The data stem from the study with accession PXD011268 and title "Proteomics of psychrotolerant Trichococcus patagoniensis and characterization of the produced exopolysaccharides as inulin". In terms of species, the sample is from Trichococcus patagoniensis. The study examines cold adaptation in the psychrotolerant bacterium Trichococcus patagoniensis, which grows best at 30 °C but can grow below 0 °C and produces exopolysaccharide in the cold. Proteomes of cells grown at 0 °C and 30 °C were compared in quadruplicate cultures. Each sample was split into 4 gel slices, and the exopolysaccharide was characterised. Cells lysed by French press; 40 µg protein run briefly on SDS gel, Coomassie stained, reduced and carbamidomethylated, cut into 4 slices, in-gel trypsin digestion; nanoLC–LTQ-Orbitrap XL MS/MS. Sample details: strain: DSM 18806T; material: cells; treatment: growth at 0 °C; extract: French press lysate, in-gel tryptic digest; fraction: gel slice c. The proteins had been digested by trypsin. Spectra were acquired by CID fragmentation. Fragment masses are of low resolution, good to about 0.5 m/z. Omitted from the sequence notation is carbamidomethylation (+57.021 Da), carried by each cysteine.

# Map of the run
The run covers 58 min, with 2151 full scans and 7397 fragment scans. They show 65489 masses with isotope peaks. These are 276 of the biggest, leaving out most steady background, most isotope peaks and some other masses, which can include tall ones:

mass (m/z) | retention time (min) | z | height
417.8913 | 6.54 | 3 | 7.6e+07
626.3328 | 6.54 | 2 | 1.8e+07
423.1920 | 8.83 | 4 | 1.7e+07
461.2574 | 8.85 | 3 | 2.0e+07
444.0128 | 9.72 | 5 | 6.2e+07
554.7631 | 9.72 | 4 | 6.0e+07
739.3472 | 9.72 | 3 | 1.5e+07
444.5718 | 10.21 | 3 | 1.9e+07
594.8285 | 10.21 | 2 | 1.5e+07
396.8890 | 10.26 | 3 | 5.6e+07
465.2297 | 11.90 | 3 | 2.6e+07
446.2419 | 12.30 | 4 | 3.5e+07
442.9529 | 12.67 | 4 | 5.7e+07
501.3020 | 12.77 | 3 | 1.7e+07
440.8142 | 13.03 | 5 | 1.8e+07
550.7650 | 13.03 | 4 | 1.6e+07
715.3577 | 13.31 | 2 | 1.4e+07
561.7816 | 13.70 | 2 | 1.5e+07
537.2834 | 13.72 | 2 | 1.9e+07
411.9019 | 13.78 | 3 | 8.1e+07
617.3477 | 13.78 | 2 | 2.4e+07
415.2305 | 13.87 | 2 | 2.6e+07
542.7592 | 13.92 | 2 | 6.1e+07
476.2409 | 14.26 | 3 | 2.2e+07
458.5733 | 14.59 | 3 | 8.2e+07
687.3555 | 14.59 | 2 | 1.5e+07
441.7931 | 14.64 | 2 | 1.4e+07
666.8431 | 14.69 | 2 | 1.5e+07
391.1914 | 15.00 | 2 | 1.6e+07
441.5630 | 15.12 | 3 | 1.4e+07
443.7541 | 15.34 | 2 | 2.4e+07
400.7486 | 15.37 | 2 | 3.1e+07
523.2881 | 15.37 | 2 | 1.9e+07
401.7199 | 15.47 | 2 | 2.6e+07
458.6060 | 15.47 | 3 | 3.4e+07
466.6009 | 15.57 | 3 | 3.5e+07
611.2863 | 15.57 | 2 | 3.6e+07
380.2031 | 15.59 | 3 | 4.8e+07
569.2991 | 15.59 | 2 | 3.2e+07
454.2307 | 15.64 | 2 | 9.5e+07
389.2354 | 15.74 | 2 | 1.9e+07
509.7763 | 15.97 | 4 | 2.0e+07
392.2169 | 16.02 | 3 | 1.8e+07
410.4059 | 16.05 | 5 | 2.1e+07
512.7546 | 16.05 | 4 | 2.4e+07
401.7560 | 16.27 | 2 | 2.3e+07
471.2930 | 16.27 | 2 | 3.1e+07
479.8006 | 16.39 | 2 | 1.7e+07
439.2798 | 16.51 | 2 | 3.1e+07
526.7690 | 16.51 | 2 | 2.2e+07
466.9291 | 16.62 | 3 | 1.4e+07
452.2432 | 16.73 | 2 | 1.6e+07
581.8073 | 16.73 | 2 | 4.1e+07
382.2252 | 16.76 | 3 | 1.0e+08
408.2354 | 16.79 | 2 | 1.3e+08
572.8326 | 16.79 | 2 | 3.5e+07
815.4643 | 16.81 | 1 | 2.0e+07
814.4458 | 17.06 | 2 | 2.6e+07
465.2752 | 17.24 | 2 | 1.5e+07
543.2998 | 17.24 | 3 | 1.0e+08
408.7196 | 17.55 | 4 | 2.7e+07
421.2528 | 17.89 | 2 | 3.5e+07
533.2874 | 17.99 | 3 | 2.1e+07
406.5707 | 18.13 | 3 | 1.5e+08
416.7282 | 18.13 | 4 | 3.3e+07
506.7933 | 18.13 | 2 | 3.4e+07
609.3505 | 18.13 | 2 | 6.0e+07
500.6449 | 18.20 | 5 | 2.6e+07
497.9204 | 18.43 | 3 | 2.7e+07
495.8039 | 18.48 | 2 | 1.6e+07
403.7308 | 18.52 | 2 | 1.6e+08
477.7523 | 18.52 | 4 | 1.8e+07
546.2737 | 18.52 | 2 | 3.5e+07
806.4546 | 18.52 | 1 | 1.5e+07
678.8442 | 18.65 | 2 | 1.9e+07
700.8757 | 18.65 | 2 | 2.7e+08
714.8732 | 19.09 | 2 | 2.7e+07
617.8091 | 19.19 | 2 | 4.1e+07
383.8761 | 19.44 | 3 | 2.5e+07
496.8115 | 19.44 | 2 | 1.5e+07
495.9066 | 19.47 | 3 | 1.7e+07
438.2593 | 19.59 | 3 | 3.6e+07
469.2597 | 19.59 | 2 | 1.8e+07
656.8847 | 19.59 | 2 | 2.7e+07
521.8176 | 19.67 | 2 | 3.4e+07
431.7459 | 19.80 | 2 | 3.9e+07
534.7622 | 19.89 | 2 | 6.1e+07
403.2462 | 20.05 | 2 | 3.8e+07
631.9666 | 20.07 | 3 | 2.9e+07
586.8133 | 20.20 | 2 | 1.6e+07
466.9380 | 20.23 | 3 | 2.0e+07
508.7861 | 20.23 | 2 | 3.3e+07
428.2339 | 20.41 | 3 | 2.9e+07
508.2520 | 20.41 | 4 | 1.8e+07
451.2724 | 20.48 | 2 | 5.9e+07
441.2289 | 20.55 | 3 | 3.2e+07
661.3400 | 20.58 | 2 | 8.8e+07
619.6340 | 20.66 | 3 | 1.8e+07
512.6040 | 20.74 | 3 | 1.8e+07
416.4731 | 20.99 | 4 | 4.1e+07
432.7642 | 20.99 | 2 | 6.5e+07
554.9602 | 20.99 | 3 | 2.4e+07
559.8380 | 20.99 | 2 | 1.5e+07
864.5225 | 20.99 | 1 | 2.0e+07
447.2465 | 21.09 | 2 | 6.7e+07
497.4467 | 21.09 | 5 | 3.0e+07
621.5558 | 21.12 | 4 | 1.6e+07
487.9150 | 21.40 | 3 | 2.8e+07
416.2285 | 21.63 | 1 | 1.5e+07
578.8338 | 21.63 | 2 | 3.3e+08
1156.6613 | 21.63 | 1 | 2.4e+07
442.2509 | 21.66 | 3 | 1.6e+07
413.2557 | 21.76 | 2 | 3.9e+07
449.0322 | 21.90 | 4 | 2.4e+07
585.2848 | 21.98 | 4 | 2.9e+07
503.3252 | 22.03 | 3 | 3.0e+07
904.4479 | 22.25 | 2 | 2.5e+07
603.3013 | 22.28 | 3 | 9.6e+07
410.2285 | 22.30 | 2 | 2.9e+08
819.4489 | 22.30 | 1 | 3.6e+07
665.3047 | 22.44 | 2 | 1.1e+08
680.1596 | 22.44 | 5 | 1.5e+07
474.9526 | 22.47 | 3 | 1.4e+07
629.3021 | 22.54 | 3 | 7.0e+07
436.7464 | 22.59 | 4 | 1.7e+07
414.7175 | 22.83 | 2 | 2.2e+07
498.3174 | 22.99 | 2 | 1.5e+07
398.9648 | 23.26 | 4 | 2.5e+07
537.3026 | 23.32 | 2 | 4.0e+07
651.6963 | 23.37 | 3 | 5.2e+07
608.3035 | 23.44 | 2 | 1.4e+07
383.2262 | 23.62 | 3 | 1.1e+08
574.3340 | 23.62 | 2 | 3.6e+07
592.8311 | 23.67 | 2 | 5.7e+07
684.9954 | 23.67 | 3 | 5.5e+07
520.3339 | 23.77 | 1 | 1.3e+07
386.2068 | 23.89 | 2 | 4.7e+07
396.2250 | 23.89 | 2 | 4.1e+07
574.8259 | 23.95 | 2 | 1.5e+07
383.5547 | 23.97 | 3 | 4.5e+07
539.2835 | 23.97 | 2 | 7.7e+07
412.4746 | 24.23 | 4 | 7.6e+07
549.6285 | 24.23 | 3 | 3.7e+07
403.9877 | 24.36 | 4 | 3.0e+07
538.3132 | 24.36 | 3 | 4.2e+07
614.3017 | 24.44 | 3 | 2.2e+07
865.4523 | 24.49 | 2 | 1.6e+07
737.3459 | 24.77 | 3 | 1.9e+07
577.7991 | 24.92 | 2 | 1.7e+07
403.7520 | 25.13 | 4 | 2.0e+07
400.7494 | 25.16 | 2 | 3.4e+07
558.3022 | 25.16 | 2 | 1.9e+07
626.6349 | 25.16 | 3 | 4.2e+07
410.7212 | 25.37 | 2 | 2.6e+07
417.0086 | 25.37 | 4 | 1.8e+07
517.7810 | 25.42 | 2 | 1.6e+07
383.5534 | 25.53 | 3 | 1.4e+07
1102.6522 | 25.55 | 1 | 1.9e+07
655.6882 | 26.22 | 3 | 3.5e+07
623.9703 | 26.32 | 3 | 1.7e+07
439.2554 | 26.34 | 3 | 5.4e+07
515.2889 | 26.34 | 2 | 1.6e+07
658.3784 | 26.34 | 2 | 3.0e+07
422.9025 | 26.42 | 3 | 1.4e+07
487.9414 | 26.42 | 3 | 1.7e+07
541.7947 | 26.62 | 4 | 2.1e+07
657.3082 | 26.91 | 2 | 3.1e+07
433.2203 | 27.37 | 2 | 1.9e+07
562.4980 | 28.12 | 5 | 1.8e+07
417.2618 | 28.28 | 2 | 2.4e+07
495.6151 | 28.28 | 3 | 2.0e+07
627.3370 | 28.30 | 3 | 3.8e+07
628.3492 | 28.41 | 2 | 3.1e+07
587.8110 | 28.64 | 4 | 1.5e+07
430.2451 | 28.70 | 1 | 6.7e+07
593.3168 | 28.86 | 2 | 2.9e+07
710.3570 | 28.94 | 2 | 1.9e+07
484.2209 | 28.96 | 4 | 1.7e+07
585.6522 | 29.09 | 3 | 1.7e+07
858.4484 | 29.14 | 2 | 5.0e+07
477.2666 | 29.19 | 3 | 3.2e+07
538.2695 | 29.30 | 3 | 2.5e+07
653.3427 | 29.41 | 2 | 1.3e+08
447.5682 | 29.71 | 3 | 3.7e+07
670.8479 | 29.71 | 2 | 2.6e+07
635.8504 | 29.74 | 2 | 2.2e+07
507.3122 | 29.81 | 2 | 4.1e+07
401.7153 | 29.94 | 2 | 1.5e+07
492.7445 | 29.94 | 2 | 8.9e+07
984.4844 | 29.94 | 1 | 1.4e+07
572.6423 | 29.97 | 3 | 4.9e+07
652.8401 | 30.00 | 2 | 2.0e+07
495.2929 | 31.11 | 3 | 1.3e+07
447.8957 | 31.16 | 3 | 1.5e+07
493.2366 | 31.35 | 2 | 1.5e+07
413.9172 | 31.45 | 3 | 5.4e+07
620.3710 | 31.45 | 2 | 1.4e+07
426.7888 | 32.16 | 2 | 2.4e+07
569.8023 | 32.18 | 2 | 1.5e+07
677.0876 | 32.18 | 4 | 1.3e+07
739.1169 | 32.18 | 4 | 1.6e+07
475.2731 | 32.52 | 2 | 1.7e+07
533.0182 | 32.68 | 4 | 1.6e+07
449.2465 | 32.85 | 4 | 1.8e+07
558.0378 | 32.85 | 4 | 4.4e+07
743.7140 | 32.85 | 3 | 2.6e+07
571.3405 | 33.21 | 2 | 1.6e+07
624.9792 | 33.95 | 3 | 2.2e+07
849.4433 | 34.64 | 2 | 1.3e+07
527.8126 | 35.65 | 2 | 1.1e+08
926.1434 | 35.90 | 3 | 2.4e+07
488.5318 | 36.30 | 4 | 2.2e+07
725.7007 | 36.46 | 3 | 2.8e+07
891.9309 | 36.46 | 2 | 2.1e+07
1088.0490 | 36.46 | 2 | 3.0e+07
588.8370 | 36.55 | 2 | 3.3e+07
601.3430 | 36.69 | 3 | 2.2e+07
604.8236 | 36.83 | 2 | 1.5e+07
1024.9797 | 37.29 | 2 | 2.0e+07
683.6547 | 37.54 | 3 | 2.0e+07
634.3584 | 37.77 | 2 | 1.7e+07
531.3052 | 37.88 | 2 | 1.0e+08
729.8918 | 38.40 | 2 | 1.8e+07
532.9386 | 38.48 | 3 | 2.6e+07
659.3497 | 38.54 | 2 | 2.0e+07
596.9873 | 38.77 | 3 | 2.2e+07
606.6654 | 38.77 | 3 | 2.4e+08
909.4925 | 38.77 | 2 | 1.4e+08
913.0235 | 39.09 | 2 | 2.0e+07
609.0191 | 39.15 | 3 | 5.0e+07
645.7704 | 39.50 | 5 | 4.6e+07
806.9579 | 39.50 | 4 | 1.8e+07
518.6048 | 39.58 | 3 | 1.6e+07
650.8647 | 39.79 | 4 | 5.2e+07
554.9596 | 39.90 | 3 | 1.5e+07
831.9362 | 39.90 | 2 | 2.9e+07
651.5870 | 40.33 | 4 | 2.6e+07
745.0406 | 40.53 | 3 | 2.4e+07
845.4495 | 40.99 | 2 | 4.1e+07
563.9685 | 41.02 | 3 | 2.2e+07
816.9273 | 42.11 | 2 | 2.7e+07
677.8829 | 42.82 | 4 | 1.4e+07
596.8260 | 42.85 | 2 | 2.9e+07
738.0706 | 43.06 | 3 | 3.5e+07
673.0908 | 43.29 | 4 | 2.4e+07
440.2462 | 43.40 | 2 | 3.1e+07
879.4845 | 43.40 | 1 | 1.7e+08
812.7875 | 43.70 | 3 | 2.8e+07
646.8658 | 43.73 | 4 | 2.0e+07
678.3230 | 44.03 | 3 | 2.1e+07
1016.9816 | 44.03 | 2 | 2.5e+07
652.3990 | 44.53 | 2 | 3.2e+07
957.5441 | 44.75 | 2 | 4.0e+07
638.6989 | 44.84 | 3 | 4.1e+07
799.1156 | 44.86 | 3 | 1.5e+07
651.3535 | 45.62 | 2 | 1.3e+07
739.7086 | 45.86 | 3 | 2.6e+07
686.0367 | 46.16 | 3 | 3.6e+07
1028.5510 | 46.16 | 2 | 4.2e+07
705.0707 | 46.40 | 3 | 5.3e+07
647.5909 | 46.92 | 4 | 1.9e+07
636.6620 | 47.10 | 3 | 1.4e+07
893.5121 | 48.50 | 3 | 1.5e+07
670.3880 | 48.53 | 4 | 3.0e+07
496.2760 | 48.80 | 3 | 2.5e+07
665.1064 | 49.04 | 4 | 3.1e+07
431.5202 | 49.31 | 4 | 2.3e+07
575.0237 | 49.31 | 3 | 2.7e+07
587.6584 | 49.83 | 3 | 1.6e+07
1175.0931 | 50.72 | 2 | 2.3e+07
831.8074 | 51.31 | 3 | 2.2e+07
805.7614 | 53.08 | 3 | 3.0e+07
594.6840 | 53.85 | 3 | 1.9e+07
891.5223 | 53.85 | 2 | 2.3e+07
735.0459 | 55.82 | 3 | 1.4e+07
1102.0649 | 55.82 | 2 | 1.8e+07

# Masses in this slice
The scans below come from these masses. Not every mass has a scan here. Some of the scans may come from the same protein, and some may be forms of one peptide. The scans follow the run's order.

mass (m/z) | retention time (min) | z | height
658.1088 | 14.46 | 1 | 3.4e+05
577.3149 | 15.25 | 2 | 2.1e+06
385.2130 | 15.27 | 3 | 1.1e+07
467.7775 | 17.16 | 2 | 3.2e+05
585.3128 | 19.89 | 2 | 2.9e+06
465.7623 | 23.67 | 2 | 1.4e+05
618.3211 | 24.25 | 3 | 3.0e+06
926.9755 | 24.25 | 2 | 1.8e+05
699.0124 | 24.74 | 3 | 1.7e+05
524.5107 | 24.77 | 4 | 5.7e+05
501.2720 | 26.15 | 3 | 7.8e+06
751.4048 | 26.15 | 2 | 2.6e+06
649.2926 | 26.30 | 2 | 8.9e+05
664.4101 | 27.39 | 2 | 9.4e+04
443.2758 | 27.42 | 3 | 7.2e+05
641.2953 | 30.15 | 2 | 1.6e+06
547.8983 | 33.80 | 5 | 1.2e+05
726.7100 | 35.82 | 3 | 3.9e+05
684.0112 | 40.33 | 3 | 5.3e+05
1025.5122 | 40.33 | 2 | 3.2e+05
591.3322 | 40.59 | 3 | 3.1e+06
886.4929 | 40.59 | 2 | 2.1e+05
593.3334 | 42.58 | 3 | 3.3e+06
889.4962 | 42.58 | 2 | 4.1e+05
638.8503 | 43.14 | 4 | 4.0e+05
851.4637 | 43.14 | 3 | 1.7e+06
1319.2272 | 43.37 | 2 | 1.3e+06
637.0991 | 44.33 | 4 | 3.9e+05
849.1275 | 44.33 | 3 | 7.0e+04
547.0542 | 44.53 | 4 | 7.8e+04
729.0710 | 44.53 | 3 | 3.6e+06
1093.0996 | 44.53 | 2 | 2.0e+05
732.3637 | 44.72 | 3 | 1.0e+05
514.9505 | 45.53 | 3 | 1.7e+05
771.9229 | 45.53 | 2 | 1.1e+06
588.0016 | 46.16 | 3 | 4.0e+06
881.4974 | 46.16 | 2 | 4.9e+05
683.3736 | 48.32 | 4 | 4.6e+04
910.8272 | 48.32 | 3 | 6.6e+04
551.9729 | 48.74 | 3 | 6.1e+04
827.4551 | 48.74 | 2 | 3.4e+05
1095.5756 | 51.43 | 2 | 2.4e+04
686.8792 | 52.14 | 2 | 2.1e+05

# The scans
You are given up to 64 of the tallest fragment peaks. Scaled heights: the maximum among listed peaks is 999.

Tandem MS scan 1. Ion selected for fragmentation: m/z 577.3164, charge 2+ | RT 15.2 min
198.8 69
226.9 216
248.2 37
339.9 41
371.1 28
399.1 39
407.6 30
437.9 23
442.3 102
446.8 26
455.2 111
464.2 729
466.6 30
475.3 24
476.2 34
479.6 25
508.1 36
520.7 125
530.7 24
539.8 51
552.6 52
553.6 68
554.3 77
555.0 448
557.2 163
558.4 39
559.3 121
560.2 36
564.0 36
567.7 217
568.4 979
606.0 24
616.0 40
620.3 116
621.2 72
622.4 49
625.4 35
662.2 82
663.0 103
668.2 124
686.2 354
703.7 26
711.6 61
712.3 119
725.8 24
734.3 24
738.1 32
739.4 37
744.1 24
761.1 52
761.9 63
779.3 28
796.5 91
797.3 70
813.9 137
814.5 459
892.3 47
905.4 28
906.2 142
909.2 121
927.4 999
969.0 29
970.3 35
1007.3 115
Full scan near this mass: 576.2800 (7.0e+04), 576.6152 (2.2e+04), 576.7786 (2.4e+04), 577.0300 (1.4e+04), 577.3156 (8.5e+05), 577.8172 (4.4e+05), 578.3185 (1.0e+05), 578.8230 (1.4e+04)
Candidate: LIIQEDGHTK
Reliability: 99%
Protein: S1 motif domain-containing protein (C8U37_10754, A0A2T5ILI3)
Fragment assignments:
| m/z | ion |
|---|---|
| 226.9 | b2 |
| 248.2 | y2 |
| 442.3 | y4 |
| 455.2 | y8-H2O^2 |
| 464.2 | y8^2 |
| 520.7 | y9^2 |
| 557.2 | y5 |
| 558.4 | y5 iso1 |
| 568.4 | prec-H2O^2 |
| 668.2 | y6-H2O |
| 686.2 | y6 |
| 712.3 | b6 |
| 814.5 | y7 |
| 906.2 | b8 |
| 927.4 | y8 |
| 1007.3 | b9 |

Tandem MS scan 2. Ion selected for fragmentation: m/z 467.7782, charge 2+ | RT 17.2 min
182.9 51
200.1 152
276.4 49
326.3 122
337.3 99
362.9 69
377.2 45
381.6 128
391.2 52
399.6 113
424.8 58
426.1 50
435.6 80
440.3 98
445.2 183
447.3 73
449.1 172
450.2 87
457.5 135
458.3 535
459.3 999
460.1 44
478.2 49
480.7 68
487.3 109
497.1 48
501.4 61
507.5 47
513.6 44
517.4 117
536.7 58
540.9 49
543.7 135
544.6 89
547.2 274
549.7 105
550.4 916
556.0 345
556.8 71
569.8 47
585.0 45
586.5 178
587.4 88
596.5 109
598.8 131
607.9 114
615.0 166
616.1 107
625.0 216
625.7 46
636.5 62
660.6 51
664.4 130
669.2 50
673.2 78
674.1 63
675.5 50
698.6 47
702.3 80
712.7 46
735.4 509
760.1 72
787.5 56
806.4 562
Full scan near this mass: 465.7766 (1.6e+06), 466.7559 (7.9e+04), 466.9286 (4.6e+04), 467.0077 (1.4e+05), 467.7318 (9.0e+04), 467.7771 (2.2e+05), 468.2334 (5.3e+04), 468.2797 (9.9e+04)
Candidate: KAAFQITR
Reliability: 99%
Protein: UPF0210 protein C8U37_111108 (C8U37_111108, A0A2T5IJL5)
Fragment assignments:
| m/z | ion |
|---|---|
| 200.1 | b2 |
| 458.3 | prec-H2O^2 |
| 517.4 | y4 |
| 664.4 | y5 |
| 735.4 | y6 |
| 806.4 | y7 |

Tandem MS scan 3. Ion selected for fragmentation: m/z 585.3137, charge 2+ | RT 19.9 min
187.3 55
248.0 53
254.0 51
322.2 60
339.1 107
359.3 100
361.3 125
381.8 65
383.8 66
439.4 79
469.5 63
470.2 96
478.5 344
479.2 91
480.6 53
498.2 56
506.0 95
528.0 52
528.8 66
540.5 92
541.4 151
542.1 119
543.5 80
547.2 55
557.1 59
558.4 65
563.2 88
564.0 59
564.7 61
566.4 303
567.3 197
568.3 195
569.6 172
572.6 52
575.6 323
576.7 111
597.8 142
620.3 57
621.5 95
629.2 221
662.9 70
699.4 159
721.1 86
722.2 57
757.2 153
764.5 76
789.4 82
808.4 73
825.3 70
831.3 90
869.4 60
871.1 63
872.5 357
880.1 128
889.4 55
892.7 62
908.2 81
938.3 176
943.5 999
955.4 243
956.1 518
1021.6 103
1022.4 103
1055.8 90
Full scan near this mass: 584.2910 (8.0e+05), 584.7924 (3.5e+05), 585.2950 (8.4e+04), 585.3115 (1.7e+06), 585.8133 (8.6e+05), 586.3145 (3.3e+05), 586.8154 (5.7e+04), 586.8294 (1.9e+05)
Candidate: ILADQPEIDR
Reliability: 99%
Protein: RNA-binding protein KhpB (khpB, A0A2T5IIM1)
Fragment assignments:
| m/z | ion |
|---|---|
| 528.8 | y9^2 |
| 541.4 | b5 |
| 620.3 | b6-H2O |
| 629.2 | y5 |
| 757.2 | y6 |
| 872.5 | y7 |
| 943.5 | y8 |

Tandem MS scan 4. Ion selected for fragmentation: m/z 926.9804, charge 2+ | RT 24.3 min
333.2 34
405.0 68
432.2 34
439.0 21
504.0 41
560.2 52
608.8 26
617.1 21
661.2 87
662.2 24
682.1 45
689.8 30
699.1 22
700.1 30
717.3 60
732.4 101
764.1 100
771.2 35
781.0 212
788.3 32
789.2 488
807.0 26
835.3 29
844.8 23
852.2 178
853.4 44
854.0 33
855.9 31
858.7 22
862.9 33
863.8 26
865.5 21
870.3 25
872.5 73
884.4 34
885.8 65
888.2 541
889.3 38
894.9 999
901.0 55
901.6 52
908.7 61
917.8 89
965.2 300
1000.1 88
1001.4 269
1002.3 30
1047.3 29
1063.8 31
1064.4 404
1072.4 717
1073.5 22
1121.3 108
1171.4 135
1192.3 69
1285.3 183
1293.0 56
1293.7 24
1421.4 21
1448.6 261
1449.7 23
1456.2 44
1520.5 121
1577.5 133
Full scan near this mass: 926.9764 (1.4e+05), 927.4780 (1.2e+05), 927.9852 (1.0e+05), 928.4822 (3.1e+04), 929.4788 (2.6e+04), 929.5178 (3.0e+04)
Candidate: M[+15.9949]KEYNVAIVGATGAVGEK
Reliability: 99%
Protein: Aspartate-semialdehyde dehydrogenase (asd, A0A2T5IRF1)
Fragment assignments:
| m/z | ion |
|---|---|
| 405.0 | b3 |
| 432.2 | y4 |
| 560.2 | y6 |
| 661.2 | y7 |
| 662.2 | y7 iso1 |
| 682.1 | b5 |
| 732.4 | y8 |
| 764.1 | b6-NH3 |
| 771.2 | y9-H2O |
| 781.0 | b6 |
| 789.2 | y9 |
| 835.3 | b7-NH3 |
| 852.2 | b7 |
| 870.3 | y10-H2O |
| 888.2 | y10 |
| 889.3 | y10 iso1 |
| 917.8 | prec-H2O^2 |
| 965.2 | b8 |
| 1001.4 | y11 |
| 1002.3 | y11 iso1 |
| 1047.3 | b9-NH3 |
| 1064.4 | b9 |
| 1072.4 | y12 |
| 1073.5 | y12 iso1 |
| 1121.3 | b10 |
| 1171.4 | y13 |
| 1192.3 | b11 |
| 1285.3 | y14 |
| 1421.4 | b14 |
| 1448.6 | y15 |
| 1449.7 | y15 iso1 |
| 1520.5 | b15 |
| 1577.5 | b16 or y16 |

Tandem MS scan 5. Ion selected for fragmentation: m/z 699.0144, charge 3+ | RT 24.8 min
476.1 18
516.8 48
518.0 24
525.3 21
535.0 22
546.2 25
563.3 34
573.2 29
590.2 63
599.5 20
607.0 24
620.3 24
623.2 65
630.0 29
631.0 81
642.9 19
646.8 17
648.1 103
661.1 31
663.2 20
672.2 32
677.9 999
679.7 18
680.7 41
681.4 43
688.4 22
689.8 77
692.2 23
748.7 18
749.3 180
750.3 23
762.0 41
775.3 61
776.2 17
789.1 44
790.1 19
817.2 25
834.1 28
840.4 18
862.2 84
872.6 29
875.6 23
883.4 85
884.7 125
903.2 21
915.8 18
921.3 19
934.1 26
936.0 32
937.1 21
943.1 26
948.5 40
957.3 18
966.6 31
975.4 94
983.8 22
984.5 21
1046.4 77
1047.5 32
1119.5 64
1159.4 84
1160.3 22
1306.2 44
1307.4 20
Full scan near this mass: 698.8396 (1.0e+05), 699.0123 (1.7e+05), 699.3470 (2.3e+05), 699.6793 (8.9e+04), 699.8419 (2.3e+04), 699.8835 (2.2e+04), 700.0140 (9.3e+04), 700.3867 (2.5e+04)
Candidate: TVTRDFYYLM[+15.9949]KDEAAQK
Reliability: 99%
Protein: Isocitrate dehydrogenase [NADP] (C8U37_101225, A0A2T5IRE4)
Fragment assignments:
| m/z | ion |
|---|---|
| 546.2 | y5 |
| 573.2 | b5 |
| 661.1 | y6 |
| 775.3 | b12^2 |
| 789.1 | y7 |
| 790.1 | y7 iso1 |
| 883.4 | b7 |
| 975.4 | b16^2 |
| 1046.4 | b8 |
| 1047.5 | b8 iso1 |
| 1159.4 | b9 |
| 1160.3 | b9 iso1 |

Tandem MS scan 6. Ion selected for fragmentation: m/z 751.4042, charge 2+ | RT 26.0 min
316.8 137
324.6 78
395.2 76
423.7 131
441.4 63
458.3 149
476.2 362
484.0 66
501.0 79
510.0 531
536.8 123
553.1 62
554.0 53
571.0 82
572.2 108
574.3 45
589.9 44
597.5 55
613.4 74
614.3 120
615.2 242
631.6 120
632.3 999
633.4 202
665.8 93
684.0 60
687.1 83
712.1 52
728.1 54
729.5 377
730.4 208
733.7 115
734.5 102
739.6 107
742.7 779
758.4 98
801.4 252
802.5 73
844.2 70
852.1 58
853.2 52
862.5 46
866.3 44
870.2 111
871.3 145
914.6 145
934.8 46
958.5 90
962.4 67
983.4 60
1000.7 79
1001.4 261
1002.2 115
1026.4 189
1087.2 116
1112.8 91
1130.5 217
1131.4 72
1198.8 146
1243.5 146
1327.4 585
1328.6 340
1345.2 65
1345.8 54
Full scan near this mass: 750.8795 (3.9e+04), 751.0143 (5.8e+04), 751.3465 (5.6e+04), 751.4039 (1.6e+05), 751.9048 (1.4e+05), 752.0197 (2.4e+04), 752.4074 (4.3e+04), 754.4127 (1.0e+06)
Candidate: AAVLESIADRTAER
Reliability: 99%
Protein: RNA-binding protein KhpB (khpB, A0A2T5IIM1)
Fragment assignments:
| m/z | ion |
|---|---|
| 476.2 | y4 |
| 510.0 | y9^2 |
| 574.3 | y10^2 |
| 614.3 | y5-H2O |
| 615.2 | y5-NH3 |
| 632.3 | y5 |
| 633.4 | y5 iso1 |
| 742.7 | prec-H2O^2 |
| 801.4 | y7-NH3 |
| 802.5 | y7-NH3 iso1 |
| 870.2 | b9 |
| 1000.7 | y9-H2O |
| 1001.4 | y9-NH3 |
| 1026.4 | b10 |
| 1130.5 | y10-NH3 |
| 1131.4 | y10-NH3 iso1 |
| 1198.8 | b12 |
| 1243.5 | y11-NH3 |
| 1327.4 | b13 |
| 1328.6 | b13 iso1 |

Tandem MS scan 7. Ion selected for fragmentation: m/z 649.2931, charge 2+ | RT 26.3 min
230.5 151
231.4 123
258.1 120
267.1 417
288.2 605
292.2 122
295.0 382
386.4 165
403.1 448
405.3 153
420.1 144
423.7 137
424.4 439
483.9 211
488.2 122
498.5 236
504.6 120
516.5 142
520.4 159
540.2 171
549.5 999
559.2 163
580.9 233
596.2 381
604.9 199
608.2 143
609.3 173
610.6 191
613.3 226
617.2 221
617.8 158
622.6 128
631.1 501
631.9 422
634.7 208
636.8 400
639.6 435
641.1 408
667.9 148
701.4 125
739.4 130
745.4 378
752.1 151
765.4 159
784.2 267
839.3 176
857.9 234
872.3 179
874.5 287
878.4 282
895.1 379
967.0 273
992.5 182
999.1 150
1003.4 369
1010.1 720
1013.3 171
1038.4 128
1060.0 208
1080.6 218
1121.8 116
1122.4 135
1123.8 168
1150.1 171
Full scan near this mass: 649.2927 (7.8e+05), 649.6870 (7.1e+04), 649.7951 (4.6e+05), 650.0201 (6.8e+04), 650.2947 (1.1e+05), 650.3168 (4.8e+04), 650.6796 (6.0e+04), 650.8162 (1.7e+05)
Candidate: M[+15.9949]FEEDNLDIR
Reliability: 99%
Protein: UPF0210 protein C8U37_111108 (C8U37_111108, A0A2T5IJL5)
Fragment assignments:
| m/z | ion |
|---|---|
| 267.1 | a2 |
| 288.2 | y2 |
| 295.0 | b2 |
| 403.1 | y3 |
| 613.3 | y5-NH3 |
| 641.1 | prec-NH3^2 |
| 667.9 | b5 |
| 745.4 | y6 |
| 874.5 | y7 |
| 895.1 | b7 |
| 1003.4 | y8 |
| 1010.1 | b8 |

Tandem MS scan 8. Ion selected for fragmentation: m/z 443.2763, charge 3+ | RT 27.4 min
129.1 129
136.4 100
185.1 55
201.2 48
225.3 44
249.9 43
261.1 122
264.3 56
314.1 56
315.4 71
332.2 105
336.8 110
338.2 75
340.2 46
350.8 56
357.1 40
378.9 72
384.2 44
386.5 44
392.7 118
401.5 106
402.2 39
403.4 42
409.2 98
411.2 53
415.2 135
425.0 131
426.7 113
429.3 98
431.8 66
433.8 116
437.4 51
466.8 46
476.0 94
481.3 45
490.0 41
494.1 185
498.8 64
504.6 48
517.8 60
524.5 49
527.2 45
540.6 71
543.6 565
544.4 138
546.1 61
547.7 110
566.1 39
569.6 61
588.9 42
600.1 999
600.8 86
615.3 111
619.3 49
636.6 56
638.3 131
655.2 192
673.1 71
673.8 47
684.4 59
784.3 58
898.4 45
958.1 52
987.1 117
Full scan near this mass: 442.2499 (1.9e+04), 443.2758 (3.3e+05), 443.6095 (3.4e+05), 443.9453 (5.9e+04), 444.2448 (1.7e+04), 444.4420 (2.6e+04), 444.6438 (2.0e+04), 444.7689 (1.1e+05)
Candidate: KIVWKEVLAGGK
Reliability: 99%
Protein: Isocitrate dehydrogenase [NADP] (C8U37_101225, A0A2T5IRE4)
Fragment assignments:
| m/z | ion |
|---|---|
| 129.1 | y1-H2O |
| 261.1 | y3 |
| 332.2 | y4 |
| 401.5 | y8^2 |
| 494.1 | y9^2 |
| 498.8 | b8^2 |
| 543.6 | y10^2 |
| 600.1 | y11^2 |
| 638.3 | b5-NH3 |

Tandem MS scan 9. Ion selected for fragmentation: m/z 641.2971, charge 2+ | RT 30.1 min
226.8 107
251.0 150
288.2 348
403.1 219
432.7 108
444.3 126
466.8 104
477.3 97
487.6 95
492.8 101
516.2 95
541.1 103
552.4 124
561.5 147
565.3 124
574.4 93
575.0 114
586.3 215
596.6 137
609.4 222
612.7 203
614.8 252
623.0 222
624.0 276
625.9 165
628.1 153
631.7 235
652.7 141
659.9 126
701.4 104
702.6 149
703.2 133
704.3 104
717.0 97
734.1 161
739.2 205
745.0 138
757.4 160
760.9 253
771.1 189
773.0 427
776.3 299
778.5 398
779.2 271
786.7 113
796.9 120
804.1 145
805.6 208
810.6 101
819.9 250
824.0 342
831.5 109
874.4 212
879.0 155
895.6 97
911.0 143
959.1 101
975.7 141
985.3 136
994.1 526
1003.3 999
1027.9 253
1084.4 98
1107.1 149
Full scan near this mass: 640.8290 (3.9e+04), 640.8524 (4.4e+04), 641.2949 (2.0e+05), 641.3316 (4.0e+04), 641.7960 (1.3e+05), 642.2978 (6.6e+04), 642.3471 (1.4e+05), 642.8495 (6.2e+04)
Relative to scan 7, this peptide measures about 15.99 Da lighter. Recurring here: scan 7's y2, y3, y7 and y8. Shifted by that mass: that scan's b8 to 994.1.
Candidate: MFEEDNLDIR
Reliability: 99%
Protein: UPF0210 protein C8U37_111108 (C8U37_111108, A0A2T5IJL5)
Fragment assignments:
| m/z | ion |
|---|---|
| 251.0 | a2 |
| 288.2 | y2 |
| 403.1 | y3 |
| 516.2 | y4 |
| 874.4 | y7 |
| 994.1 | b8 |
| 1003.3 | y8 |

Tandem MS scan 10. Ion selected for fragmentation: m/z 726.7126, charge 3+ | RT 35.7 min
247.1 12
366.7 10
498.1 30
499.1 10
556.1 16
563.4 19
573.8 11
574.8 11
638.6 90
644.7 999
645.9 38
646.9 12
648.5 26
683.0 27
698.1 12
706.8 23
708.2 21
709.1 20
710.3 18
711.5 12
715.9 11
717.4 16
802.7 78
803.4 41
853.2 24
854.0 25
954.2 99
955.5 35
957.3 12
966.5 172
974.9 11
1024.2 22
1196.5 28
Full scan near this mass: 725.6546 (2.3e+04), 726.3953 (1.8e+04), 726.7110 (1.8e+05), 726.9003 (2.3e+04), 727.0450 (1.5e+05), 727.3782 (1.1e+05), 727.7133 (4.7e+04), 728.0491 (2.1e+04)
Candidate: MDPETPLVVPEVNPEDLRK
Reliability: 90%
Protein: Aspartate-semialdehyde dehydrogenase (asd, A0A2T5IRF1)
Fragment assignments:
| m/z | ion |
|---|---|
| 247.1 | b2 |
| 638.6 | y17-H2O^3 |
| 644.7 | y17^3 |
| 648.5 | y11^2 |
| 683.0 | y18^3 |
| 803.4 | y14^2 |
| 854.0 | y15^2 |
| 966.5 | y17^2 |
| 1024.2 | y18^2 |
| 1196.5 | y10 |

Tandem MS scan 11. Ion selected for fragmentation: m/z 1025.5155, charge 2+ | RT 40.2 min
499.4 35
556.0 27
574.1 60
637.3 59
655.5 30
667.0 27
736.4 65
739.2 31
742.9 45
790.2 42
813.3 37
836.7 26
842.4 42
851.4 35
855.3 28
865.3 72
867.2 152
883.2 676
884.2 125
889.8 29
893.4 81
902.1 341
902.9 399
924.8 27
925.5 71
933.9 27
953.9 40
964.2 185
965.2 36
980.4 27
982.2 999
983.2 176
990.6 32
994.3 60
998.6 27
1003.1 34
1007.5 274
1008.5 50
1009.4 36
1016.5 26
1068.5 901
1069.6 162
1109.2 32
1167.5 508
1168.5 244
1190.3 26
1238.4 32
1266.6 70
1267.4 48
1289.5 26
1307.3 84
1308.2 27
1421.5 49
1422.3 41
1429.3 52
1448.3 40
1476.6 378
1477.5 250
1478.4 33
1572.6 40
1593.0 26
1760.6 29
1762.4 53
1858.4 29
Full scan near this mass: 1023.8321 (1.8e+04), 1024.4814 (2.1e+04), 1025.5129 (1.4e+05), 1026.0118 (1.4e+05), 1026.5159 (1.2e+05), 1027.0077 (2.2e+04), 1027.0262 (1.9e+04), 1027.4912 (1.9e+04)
Candidate: MDPETPLVVPEVNPEDLR
Reliability: 99%
Protein: Aspartate-semialdehyde dehydrogenase (asd, A0A2T5IRF1)
Fragment assignments:
| m/z | ion |
|---|---|
| 556.0 | b5-H2O |
| 574.1 | b5 |
| 842.4 | y7 |
| 855.3 | a8 |
| 865.3 | b8-H2O |
| 883.2 | b8 |
| 884.2 | b8 iso1 |
| 893.4 | y16-H2O^2 |
| 902.9 | y16^2 |
| 964.2 | b9-H2O |
| 965.2 | b9-H2O iso1 |
| 982.2 | b9 |
| 983.2 | b9 iso1 |
| 1016.5 | prec-H2O^2 |
| 1068.5 | y9 |
| 1069.6 | y9 iso1 |
| 1167.5 | y10 |
| 1168.5 | y10 iso1 |
| 1190.3 | b11-H2O |
| 1266.6 | y11 |
| 1267.4 | y11 iso1 |
| 1289.5 | b12-H2O |
| 1307.3 | b12 |
| 1308.2 | b12 iso1 |
| 1421.5 | b13 |
| 1476.6 | y13 |
| 1477.5 | y13 iso1 |

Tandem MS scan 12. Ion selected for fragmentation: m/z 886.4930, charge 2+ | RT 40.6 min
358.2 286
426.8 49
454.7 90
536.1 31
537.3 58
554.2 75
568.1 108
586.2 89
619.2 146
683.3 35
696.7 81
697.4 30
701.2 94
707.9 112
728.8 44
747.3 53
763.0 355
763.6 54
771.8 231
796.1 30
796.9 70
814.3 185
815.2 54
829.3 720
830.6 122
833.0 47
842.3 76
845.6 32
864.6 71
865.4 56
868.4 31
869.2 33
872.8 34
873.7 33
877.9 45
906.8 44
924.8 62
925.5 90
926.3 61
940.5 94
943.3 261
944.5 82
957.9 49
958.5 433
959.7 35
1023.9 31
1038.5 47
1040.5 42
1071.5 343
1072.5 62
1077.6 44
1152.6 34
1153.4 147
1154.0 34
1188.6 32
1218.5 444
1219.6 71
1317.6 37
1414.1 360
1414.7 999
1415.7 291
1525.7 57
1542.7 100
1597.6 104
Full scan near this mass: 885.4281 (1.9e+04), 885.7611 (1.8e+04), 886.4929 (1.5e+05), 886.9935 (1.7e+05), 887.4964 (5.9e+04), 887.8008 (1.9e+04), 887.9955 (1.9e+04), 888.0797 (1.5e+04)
Candidate: TKQPVFLEPLPAFER
Reliability: 99%
Protein: RNA-binding protein KhpB (khpB, A0A2T5IIM1)
Fragment assignments:
| m/z | ion |
|---|---|
| 358.2 | b3 |
| 537.3 | b5-NH3 |
| 554.2 | b5 |
| 619.2 | y5 |
| 683.3 | b6-H2O |
| 701.2 | b6 |
| 707.9 | y12^2 |
| 763.0 | y13-H2O^2 |
| 771.8 | y13^2 |
| 814.3 | b7 |
| 815.2 | b7 iso1 |
| 829.3 | y7 |
| 925.5 | b8-H2O |
| 943.3 | b8 |
| 958.5 | y8 |
| 959.7 | y8 iso1 |
| 1040.5 | b9 |
| 1071.5 | y9 |
| 1072.5 | y9 iso1 |
| 1153.4 | b10 |
| 1218.5 | y10 |
| 1219.6 | y10 iso1 |
| 1317.6 | y11 |
| 1414.7 | y12 |
| 1415.7 | y12 iso1 |
| 1525.7 | y13-NH3 |
| 1542.7 | y13 |
| 1597.6 | b14 |

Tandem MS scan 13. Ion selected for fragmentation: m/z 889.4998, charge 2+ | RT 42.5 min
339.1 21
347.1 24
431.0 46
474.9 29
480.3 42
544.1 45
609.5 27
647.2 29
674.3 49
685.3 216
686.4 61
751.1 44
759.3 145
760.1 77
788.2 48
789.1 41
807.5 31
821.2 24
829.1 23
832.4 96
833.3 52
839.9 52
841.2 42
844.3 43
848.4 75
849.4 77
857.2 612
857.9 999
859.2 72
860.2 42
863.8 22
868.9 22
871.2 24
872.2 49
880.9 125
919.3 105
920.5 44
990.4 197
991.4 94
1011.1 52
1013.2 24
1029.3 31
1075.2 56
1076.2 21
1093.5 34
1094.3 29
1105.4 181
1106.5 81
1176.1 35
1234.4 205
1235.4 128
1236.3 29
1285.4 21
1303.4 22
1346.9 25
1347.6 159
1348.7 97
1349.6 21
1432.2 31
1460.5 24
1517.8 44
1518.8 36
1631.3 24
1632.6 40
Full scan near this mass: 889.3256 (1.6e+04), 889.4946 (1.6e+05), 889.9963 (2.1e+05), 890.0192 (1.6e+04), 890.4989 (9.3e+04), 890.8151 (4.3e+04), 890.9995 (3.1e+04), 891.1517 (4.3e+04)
Candidate: M[+15.9949]LGLLEDASFPIKSLK
Reliability: 99%
Protein: Aspartate-semialdehyde dehydrogenase (asd, A0A2T5IRF1)
Fragment assignments:
| m/z | ion |
|---|---|
| 347.1 | y3 |
| 431.0 | b4 |
| 474.9 | y4 |
| 544.1 | b5 |
| 674.3 | y12^2 |
| 685.3 | y6 |
| 686.4 | y6 iso1 |
| 759.3 | y14^2 |
| 788.2 | b7 |
| 832.4 | y7 |
| 833.3 | y7 iso1 |
| 919.3 | y8 |
| 920.5 | y8 iso1 |
| 990.4 | y9 |
| 991.4 | y9 iso1 |
| 1075.2 | b10-H2O |
| 1076.2 | b10-H2O iso1 |
| 1093.5 | b10 |
| 1105.4 | y10 |
| 1106.5 | y10 iso1 |
| 1234.4 | y11 |
| 1235.4 | y11 iso1 |
| 1285.4 | b12-H2O |
| 1303.4 | b12 |
| 1347.6 | y12 |
| 1348.7 | y12 iso1 |
| 1460.5 | y13 |
| 1517.8 | y14 |

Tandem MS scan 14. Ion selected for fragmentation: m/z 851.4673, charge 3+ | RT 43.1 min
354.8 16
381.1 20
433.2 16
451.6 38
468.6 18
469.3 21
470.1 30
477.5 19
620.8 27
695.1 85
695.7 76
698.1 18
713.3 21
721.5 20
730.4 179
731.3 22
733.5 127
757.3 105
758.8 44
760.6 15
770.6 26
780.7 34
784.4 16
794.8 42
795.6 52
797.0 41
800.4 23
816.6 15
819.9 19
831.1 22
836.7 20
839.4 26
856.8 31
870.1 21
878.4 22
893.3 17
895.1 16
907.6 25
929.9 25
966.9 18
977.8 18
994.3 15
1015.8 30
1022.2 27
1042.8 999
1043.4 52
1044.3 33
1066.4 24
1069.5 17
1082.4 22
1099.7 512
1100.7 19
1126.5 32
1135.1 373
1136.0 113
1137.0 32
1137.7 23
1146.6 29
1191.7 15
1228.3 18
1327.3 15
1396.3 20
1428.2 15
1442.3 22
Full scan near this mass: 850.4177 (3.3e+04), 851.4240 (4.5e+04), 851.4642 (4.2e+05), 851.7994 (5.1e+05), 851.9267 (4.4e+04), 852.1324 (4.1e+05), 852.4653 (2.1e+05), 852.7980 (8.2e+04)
Candidate: GLIANPNCSTIQMVVALQPIREK
Reliability: 90%
Protein: Aspartate-semialdehyde dehydrogenase (asd, A0A2T5IRF1)
Fragment assignments:
| m/z | ion |
|---|---|
| 469.3 | b5 |
| 733.5 | y19^3 |
| 757.3 | y20^3 |
| 770.6 | y6 |
| 1042.8 | y18^2 |
| 1099.7 | y19^2 |
| 1135.1 | y20^2 |

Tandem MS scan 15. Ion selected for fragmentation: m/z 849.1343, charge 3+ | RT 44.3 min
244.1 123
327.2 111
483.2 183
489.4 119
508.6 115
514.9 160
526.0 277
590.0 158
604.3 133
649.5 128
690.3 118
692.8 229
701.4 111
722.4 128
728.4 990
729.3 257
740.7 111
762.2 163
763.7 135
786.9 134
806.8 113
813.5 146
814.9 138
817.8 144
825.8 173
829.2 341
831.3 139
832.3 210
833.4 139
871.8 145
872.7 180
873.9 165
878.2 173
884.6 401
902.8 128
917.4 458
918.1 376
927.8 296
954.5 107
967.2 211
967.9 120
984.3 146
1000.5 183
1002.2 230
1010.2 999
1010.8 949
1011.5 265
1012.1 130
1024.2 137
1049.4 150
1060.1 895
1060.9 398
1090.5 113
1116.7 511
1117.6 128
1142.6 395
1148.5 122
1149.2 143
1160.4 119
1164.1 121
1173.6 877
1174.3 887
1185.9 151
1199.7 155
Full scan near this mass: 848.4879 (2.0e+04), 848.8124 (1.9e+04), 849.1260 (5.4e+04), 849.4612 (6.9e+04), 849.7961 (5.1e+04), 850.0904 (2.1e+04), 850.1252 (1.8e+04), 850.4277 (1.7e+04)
Candidate: AKNLVSVAQEIEDTYGVPITNKR
Reliability: 99%
Protein: UPF0210 protein C8U37_111108 (C8U37_111108, A0A2T5IJL5)
Fragment assignments:
| m/z | ion |
|---|---|
| 728.4 | y6 |
| 729.3 | y6 iso1 |
| 817.8 | y14^2 |
| 831.3 | b15^2 |
| 884.6 | y8 |
| 917.4 | y16^2 |
| 967.2 | y17^2 |
| 1010.2 | y18^2 |
| 1060.1 | y19^2 |
| 1116.7 | y20^2 |
| 1148.5 | y10 |
| 1173.6 | y21^2 |

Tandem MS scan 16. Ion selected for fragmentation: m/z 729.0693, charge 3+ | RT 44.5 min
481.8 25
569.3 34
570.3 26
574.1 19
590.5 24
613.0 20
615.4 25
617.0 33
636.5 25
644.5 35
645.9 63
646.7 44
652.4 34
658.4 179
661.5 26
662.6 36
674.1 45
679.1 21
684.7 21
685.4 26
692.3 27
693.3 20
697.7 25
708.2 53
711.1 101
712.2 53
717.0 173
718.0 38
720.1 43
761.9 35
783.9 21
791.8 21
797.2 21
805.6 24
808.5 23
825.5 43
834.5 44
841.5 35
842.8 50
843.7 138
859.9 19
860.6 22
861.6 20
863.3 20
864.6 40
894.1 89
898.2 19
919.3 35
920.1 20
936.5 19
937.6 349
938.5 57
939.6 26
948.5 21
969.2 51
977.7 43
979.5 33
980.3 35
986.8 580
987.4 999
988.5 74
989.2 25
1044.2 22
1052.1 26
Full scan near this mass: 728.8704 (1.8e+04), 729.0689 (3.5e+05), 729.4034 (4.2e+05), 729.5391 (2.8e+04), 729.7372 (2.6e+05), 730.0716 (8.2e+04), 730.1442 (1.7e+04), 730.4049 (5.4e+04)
Candidate: VIVSTYQAVSGAGLHALEELK
Reliability: 99%
Protein: Aspartate-semialdehyde dehydrogenase (asd, A0A2T5IRF1)
Fragment assignments:
| m/z | ion |
|---|---|
| 658.4 | y19^3 |
| 843.7 | y16^2 |
| 894.1 | y17^2 |
| 937.6 | y18^2 |
| 987.4 | y19^2 |

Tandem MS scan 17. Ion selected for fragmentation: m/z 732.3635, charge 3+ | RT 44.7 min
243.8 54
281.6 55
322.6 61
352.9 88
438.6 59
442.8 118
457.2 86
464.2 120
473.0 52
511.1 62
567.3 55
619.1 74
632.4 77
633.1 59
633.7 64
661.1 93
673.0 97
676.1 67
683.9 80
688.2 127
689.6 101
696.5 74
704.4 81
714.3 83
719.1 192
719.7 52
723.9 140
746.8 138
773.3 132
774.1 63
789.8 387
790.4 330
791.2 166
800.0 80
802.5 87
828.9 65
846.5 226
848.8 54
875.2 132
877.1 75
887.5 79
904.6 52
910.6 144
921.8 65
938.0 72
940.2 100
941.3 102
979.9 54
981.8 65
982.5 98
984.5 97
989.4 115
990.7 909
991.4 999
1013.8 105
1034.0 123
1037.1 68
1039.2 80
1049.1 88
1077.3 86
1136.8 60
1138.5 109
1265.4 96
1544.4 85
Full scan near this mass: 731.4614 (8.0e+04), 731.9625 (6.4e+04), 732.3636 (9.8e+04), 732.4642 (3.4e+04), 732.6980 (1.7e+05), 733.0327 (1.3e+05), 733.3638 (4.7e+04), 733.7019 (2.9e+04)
Candidate: TITMGISLLDCIDSDGEKAR
Reliability: 90%
Protein: UPF0210 protein C8U37_111108 (C8U37_111108, A0A2T5IJL5)
Fragment assignments:
| m/z | ion |
|---|---|
| 352.9 | b7^2 |
| 661.1 | y18^3 |
| 689.6 | y12^2 |
| 704.4 | b7 |
| 746.8 | y13^2 |
| 789.8 | y14^2 |
| 846.5 | y15^2 |
| 875.2 | y16^2 |
| 940.2 | y17^2 |
| 991.4 | y18^2 |
| 1265.4 | y11 |

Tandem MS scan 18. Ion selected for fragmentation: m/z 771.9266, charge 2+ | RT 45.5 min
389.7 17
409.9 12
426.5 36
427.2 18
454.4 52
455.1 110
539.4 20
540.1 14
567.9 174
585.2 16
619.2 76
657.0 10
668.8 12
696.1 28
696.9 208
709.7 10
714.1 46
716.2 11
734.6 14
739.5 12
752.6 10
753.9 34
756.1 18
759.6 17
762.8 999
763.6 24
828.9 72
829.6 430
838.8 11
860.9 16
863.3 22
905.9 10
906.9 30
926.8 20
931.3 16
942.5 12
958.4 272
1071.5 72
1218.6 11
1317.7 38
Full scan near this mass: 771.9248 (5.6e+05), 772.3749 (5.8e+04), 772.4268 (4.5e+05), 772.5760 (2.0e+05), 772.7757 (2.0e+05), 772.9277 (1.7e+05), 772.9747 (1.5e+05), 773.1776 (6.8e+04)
Compared with scan 12, this peptide measures about 229.13 Da lighter. Shared peaks include that scan's y5, y7, y8, y9 and y11.
Candidate: QPVFLEPLPAFER
Reliability: 99%
Protein: RNA-binding protein KhpB (khpB, A0A2T5IIM1)
Fragment assignments:
| m/z | ion |
|---|---|
| 455.1 | b4-NH3 |
| 619.2 | y5 |
| 762.8 | prec-H2O^2 |
| 829.6 | y7 |
| 958.4 | y8 |
| 1071.5 | y9 |
| 1317.7 | y11 |

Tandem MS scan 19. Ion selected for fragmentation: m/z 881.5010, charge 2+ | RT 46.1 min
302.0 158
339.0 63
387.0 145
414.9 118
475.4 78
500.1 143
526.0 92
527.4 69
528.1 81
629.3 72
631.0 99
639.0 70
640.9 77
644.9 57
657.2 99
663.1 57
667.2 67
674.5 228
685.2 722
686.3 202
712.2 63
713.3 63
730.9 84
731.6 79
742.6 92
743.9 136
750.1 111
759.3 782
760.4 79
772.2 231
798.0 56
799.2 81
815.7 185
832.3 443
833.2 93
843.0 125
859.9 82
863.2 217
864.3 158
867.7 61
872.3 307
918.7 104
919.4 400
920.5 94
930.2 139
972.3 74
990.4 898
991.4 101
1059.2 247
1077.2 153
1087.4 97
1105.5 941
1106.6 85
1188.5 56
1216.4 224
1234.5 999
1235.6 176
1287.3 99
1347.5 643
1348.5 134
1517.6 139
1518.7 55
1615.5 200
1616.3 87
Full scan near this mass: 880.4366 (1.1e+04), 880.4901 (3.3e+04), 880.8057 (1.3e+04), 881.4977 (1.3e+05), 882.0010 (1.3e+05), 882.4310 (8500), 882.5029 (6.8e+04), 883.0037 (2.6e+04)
Against scan 13, the neutral mass is about 16.00 Da lighter. The peaks in common include scan 13's y8, y9, y10, y11, y12, y12^2, y14 and y14^2. Shifted by that mass: that scan's b5 to 528.1, b7 to 772.2.
Candidate: MLGLLEDASFPIKSLK
Reliability: 99%
Protein: Aspartate-semialdehyde dehydrogenase (asd, A0A2T5IRF1)
Fragment assignments:
| m/z | ion |
|---|---|
| 302.0 | b3 |
| 387.0 | a4 |
| 500.1 | a5 |
| 528.1 | b5 |
| 629.3 | a6 |
| 657.2 | b6 |
| 667.2 | y6-H2O |
| 674.5 | y12^2 |
| 685.2 | y6 |
| 686.3 | y6 iso1 |
| 730.9 | y13^2 |
| 759.3 | y14^2 |
| 772.2 | b7 |
| 815.7 | y15^2 |
| 832.3 | y7 |
| 833.2 | y7 iso1 |
| 872.3 | prec-H2O^2 |
| 919.4 | y8 |
| 920.5 | y8 iso1 |
| 930.2 | b9 |
| 972.3 | y9-H2O |
| 990.4 | y9 |
| 991.4 | y9 iso1 |
| 1087.4 | y10-H2O |
| 1105.5 | y10 |
| 1106.6 | y10 iso1 |
| 1216.4 | y11-H2O |
| 1234.5 | y11 |
| 1235.6 | y11 iso1 |
| 1347.5 | y12 |
| 1348.5 | y12 iso1 |
| 1517.6 | y14 |
| 1518.7 | y14 iso1 |

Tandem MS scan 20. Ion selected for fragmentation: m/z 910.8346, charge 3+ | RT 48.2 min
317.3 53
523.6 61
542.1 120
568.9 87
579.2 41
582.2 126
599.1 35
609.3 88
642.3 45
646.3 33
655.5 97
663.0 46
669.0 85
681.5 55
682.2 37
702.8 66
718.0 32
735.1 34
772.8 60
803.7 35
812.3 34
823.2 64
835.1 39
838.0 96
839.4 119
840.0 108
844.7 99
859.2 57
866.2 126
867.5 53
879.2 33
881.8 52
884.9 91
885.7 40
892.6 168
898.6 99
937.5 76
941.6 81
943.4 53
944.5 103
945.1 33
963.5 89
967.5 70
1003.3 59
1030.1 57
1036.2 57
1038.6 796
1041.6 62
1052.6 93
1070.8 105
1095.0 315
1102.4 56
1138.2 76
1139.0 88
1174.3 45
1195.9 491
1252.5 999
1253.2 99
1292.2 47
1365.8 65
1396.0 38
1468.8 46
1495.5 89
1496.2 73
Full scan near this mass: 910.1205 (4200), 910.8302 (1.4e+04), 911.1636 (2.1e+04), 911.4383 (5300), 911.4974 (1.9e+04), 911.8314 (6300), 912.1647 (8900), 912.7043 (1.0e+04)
Candidate: ILIDSIPEALAVTDKVCSSVNIGSTK
Reliability: 90%
Protein: UPF0210 protein C8U37_111108 (C8U37_111108, A0A2T5IJL5)
Fragment assignments:
| m/z | ion |
|---|---|
| 317.3 | y3-H2O |
| 568.9 | b11^2 |
| 655.5 | b6 |
| 669.0 | b13^2 |
| 840.0 | b16^2 |
| 892.6 | y9 |
| 963.5 | b18^2 |
| 1038.6 | y20^2 |
| 1052.6 | y10 |
| 1095.0 | y21^2 |
| 1139.0 | y22^2 |
| 1195.9 | y23^2 |
| 1252.5 | y24^2 |

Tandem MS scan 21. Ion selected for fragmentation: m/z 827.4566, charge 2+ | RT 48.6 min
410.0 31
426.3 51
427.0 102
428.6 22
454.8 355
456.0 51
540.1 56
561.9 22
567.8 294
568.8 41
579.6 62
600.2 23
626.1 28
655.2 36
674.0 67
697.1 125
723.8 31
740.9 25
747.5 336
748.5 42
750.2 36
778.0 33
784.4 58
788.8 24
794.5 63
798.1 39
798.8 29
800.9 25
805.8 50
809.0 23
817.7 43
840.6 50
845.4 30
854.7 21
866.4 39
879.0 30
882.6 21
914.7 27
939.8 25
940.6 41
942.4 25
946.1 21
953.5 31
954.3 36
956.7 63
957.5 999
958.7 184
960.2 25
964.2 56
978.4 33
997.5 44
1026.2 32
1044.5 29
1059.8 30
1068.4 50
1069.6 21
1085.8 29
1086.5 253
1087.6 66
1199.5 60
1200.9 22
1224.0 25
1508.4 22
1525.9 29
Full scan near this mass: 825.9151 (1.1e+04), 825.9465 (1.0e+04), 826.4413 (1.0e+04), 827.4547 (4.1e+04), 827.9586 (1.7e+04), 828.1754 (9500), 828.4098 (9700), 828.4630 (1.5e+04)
Candidate: [-17.0265]-QPVFLEPLPAFERK
Reliability: 99%
Protein: RNA-binding protein KhpB (khpB, A0A2T5IIM1)
Fragment assignments:
| m/z | ion |
|---|---|
| 427.0 | a4 |
| 454.8 | b4 |
| 456.0 | b4 iso1 |
| 697.1 | b6 |
| 747.5 | y6 |
| 748.5 | y6 iso1 |
| 794.5 | b7 |
| 957.5 | y8 |
| 958.7 | y8 iso1 |
| 1086.5 | y9 |
| 1087.6 | y9 iso1 |
| 1199.5 | y10 |

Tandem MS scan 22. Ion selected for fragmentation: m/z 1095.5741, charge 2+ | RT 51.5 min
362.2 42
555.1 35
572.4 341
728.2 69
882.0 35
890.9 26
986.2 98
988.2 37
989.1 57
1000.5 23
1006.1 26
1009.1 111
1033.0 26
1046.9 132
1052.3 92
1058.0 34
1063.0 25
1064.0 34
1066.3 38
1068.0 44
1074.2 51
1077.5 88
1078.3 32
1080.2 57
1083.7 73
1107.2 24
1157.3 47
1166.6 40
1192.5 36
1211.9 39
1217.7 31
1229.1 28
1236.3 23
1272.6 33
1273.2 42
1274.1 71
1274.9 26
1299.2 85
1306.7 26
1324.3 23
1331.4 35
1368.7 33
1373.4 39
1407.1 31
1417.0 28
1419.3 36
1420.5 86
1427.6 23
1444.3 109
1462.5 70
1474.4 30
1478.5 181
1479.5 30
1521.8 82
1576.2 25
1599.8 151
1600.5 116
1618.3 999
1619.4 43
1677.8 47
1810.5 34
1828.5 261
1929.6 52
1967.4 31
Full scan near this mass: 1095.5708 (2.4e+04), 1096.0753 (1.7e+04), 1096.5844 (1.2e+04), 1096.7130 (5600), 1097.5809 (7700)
Candidate: NLVSVAQEIEDTYGVPITNK
Reliability: 90%
Protein: UPF0210 protein C8U37_111108 (C8U37_111108, A0A2T5IJL5)
Fragment assignments:
| m/z | ion |
|---|---|
| 362.2 | y3 |
| 555.1 | y5-NH3 |
| 572.4 | y5 |
| 728.2 | y7 |
| 1066.3 | b10-NH3 |
| 1236.3 | y11 |
| 1299.2 | b12 |
| 1331.4 | y12-H2O |
| 1444.3 | b13-H2O |
| 1462.5 | b13 |
| 1478.5 | y13 |
| 1479.5 | y13 iso1 |
| 1600.5 | b15-H2O |
| 1618.3 | b15 |
| 1619.4 | b15 iso1 |
| 1828.5 | b17 |
| 1929.6 | b18 |

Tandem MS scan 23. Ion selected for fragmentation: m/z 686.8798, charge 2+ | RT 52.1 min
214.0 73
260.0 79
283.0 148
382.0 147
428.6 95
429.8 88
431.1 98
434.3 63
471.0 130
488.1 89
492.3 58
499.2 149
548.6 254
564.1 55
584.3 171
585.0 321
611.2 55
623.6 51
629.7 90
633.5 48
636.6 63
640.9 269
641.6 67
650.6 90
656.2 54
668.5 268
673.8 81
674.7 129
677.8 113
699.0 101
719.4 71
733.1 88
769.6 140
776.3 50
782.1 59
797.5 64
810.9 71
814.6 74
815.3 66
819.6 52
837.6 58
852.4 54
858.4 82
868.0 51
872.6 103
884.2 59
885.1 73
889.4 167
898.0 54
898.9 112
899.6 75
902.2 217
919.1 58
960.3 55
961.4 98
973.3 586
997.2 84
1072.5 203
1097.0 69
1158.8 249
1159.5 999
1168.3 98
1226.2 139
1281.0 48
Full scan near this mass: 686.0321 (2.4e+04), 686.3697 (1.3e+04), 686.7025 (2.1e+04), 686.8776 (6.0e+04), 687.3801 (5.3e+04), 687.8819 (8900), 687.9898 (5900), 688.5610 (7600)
Candidate: NVSVADIWEVLK
Reliability: 99%
Protein: Aspartate-semialdehyde dehydrogenase (asd, A0A2T5IRF1)
Fragment assignments:
| m/z | ion |
|---|---|
| 214.0 | b2 |
| 260.0 | y2 |
| 283.0 | b3-H2O |
| 382.0 | b4-H2O |
| 471.0 | b5 |
| 488.1 | y4 |
| 629.7 | y11^2 |
| 656.2 | y5-H2O |
| 677.8 | prec-H2O^2 |
| 699.0 | b7 |
| 884.2 | y7-H2O |
| 902.2 | y7 |
| 973.3 | y8 |
| 997.2 | b9-NH3 |
| 1072.5 | y9 |
| 1159.5 | y10 |

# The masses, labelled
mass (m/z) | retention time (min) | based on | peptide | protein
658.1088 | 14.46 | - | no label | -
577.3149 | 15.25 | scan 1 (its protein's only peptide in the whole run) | LIIQEDGHTK | S1 motif domain-containing protein (A0A2T5ILI3) (rests on one peptide)
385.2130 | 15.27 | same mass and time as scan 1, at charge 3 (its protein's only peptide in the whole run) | LIIQEDGHTK | S1 motif domain-containing protein (A0A2T5ILI3) (rests on one peptide)
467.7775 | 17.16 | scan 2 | KAAFQITR | UPF0210 protein C8U37_111108 (A0A2T5IJL5)
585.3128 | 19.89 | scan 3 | ILADQPEIDR | khpB
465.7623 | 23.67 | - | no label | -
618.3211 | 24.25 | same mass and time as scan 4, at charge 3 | M[+15.9949]KEYNVAIVGATGAVGEK | asd
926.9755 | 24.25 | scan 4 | M[+15.9949]KEYNVAIVGATGAVGEK | asd
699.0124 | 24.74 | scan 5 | TVTRDFYYLM[+15.9949]KDEAAQK | Isocitrate dehydrogenase [NADP] (A0A2T5IRE4)
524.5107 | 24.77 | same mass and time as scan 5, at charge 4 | TVTRDFYYLM[+15.9949]KDEAAQK | Isocitrate dehydrogenase [NADP] (A0A2T5IRE4)
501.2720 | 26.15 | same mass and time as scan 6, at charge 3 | AAVLESIADRTAER | khpB
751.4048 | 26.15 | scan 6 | AAVLESIADRTAER | khpB
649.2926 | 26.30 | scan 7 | M[+15.9949]FEEDNLDIR | UPF0210 protein C8U37_111108 (A0A2T5IJL5)
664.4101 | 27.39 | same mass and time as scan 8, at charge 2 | KIVWKEVLAGGK | Isocitrate dehydrogenase [NADP] (A0A2T5IRE4)
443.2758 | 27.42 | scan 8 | KIVWKEVLAGGK | Isocitrate dehydrogenase [NADP] (A0A2T5IRE4)
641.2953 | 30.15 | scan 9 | MFEEDNLDIR | UPF0210 protein C8U37_111108 (A0A2T5IJL5)
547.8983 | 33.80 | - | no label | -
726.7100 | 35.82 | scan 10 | MDPETPLVVPEVNPEDLRK | asd
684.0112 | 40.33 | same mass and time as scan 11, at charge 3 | MDPETPLVVPEVNPEDLR | asd
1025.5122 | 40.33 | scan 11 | MDPETPLVVPEVNPEDLR | asd
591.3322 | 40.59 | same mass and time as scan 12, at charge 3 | TKQPVFLEPLPAFER | khpB
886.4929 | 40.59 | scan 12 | TKQPVFLEPLPAFER | khpB
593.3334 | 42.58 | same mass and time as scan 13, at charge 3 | M[+15.9949]LGLLEDASFPIKSLK | asd
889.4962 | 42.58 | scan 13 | M[+15.9949]LGLLEDASFPIKSLK | asd
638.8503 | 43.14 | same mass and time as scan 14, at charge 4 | GLIANPNCSTIQMVVALQPIREK | asd
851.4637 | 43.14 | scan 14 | GLIANPNCSTIQMVVALQPIREK | asd
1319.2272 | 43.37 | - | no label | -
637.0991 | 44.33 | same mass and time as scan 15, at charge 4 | AKNLVSVAQEIEDTYGVPITNKR | UPF0210 protein C8U37_111108 (A0A2T5IJL5)
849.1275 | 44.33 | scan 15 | AKNLVSVAQEIEDTYGVPITNKR | UPF0210 protein C8U37_111108 (A0A2T5IJL5)
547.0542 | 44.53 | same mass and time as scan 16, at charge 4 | VIVSTYQAVSGAGLHALEELK | asd
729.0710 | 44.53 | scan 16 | VIVSTYQAVSGAGLHALEELK | asd
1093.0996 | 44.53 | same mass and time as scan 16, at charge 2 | VIVSTYQAVSGAGLHALEELK | asd
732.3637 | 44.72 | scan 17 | TITMGISLLDCIDSDGEKAR | UPF0210 protein C8U37_111108 (A0A2T5IJL5)
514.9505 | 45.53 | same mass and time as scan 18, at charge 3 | QPVFLEPLPAFER | khpB
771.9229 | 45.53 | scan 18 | QPVFLEPLPAFER | khpB
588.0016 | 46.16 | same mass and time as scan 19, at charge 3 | MLGLLEDASFPIKSLK | asd
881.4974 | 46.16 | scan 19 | MLGLLEDASFPIKSLK | asd
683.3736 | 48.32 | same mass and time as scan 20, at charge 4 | ILIDSIPEALAVTDKVCSSVNIGSTK | UPF0210 protein C8U37_111108 (A0A2T5IJL5)
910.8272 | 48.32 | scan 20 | ILIDSIPEALAVTDKVCSSVNIGSTK | UPF0210 protein C8U37_111108 (A0A2T5IJL5)
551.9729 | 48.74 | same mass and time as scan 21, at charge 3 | [-17.0265]-QPVFLEPLPAFERK | khpB
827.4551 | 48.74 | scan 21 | [-17.0265]-QPVFLEPLPAFERK | khpB
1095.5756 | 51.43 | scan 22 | NLVSVAQEIEDTYGVPITNK | UPF0210 protein C8U37_111108 (A0A2T5IJL5)
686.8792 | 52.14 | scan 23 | NVSVADIWEVLK | asd

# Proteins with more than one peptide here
- Scans 2, 7, 9, 15, 17, 20 and 22: 6 peptides of UPF0210 protein C8U37_111108 (C8U37_111108, A0A2T5IJL5). These scans cover residues 13-42, 53-75, 129-154 and 245-252 of its 452 residues.
- Scans 3, 6, 12, 18 and 21: 5 peptides of RNA-binding protein KhpB (khpB, A0A2T5IIM1). These scans cover residues 94-103, 208-221 and 225-240 of its 271 residues.
- Scans 4, 10, 11, 13, 14, 16, 19 and 23: 7 peptides of Aspartate-semialdehyde dehydrogenase (asd, A0A2T5IRF1). These scans cover residues 2-35, 102-120, 123-145, 151-171 and 262-273 of its 346 residues.
- Scans 5 and 8: 2 peptides of Isocitrate dehydrogenase [NADP] (C8U37_101225, A0A2T5IRE4). These scans cover residues 55-66 and 394-410 of its 424 residues.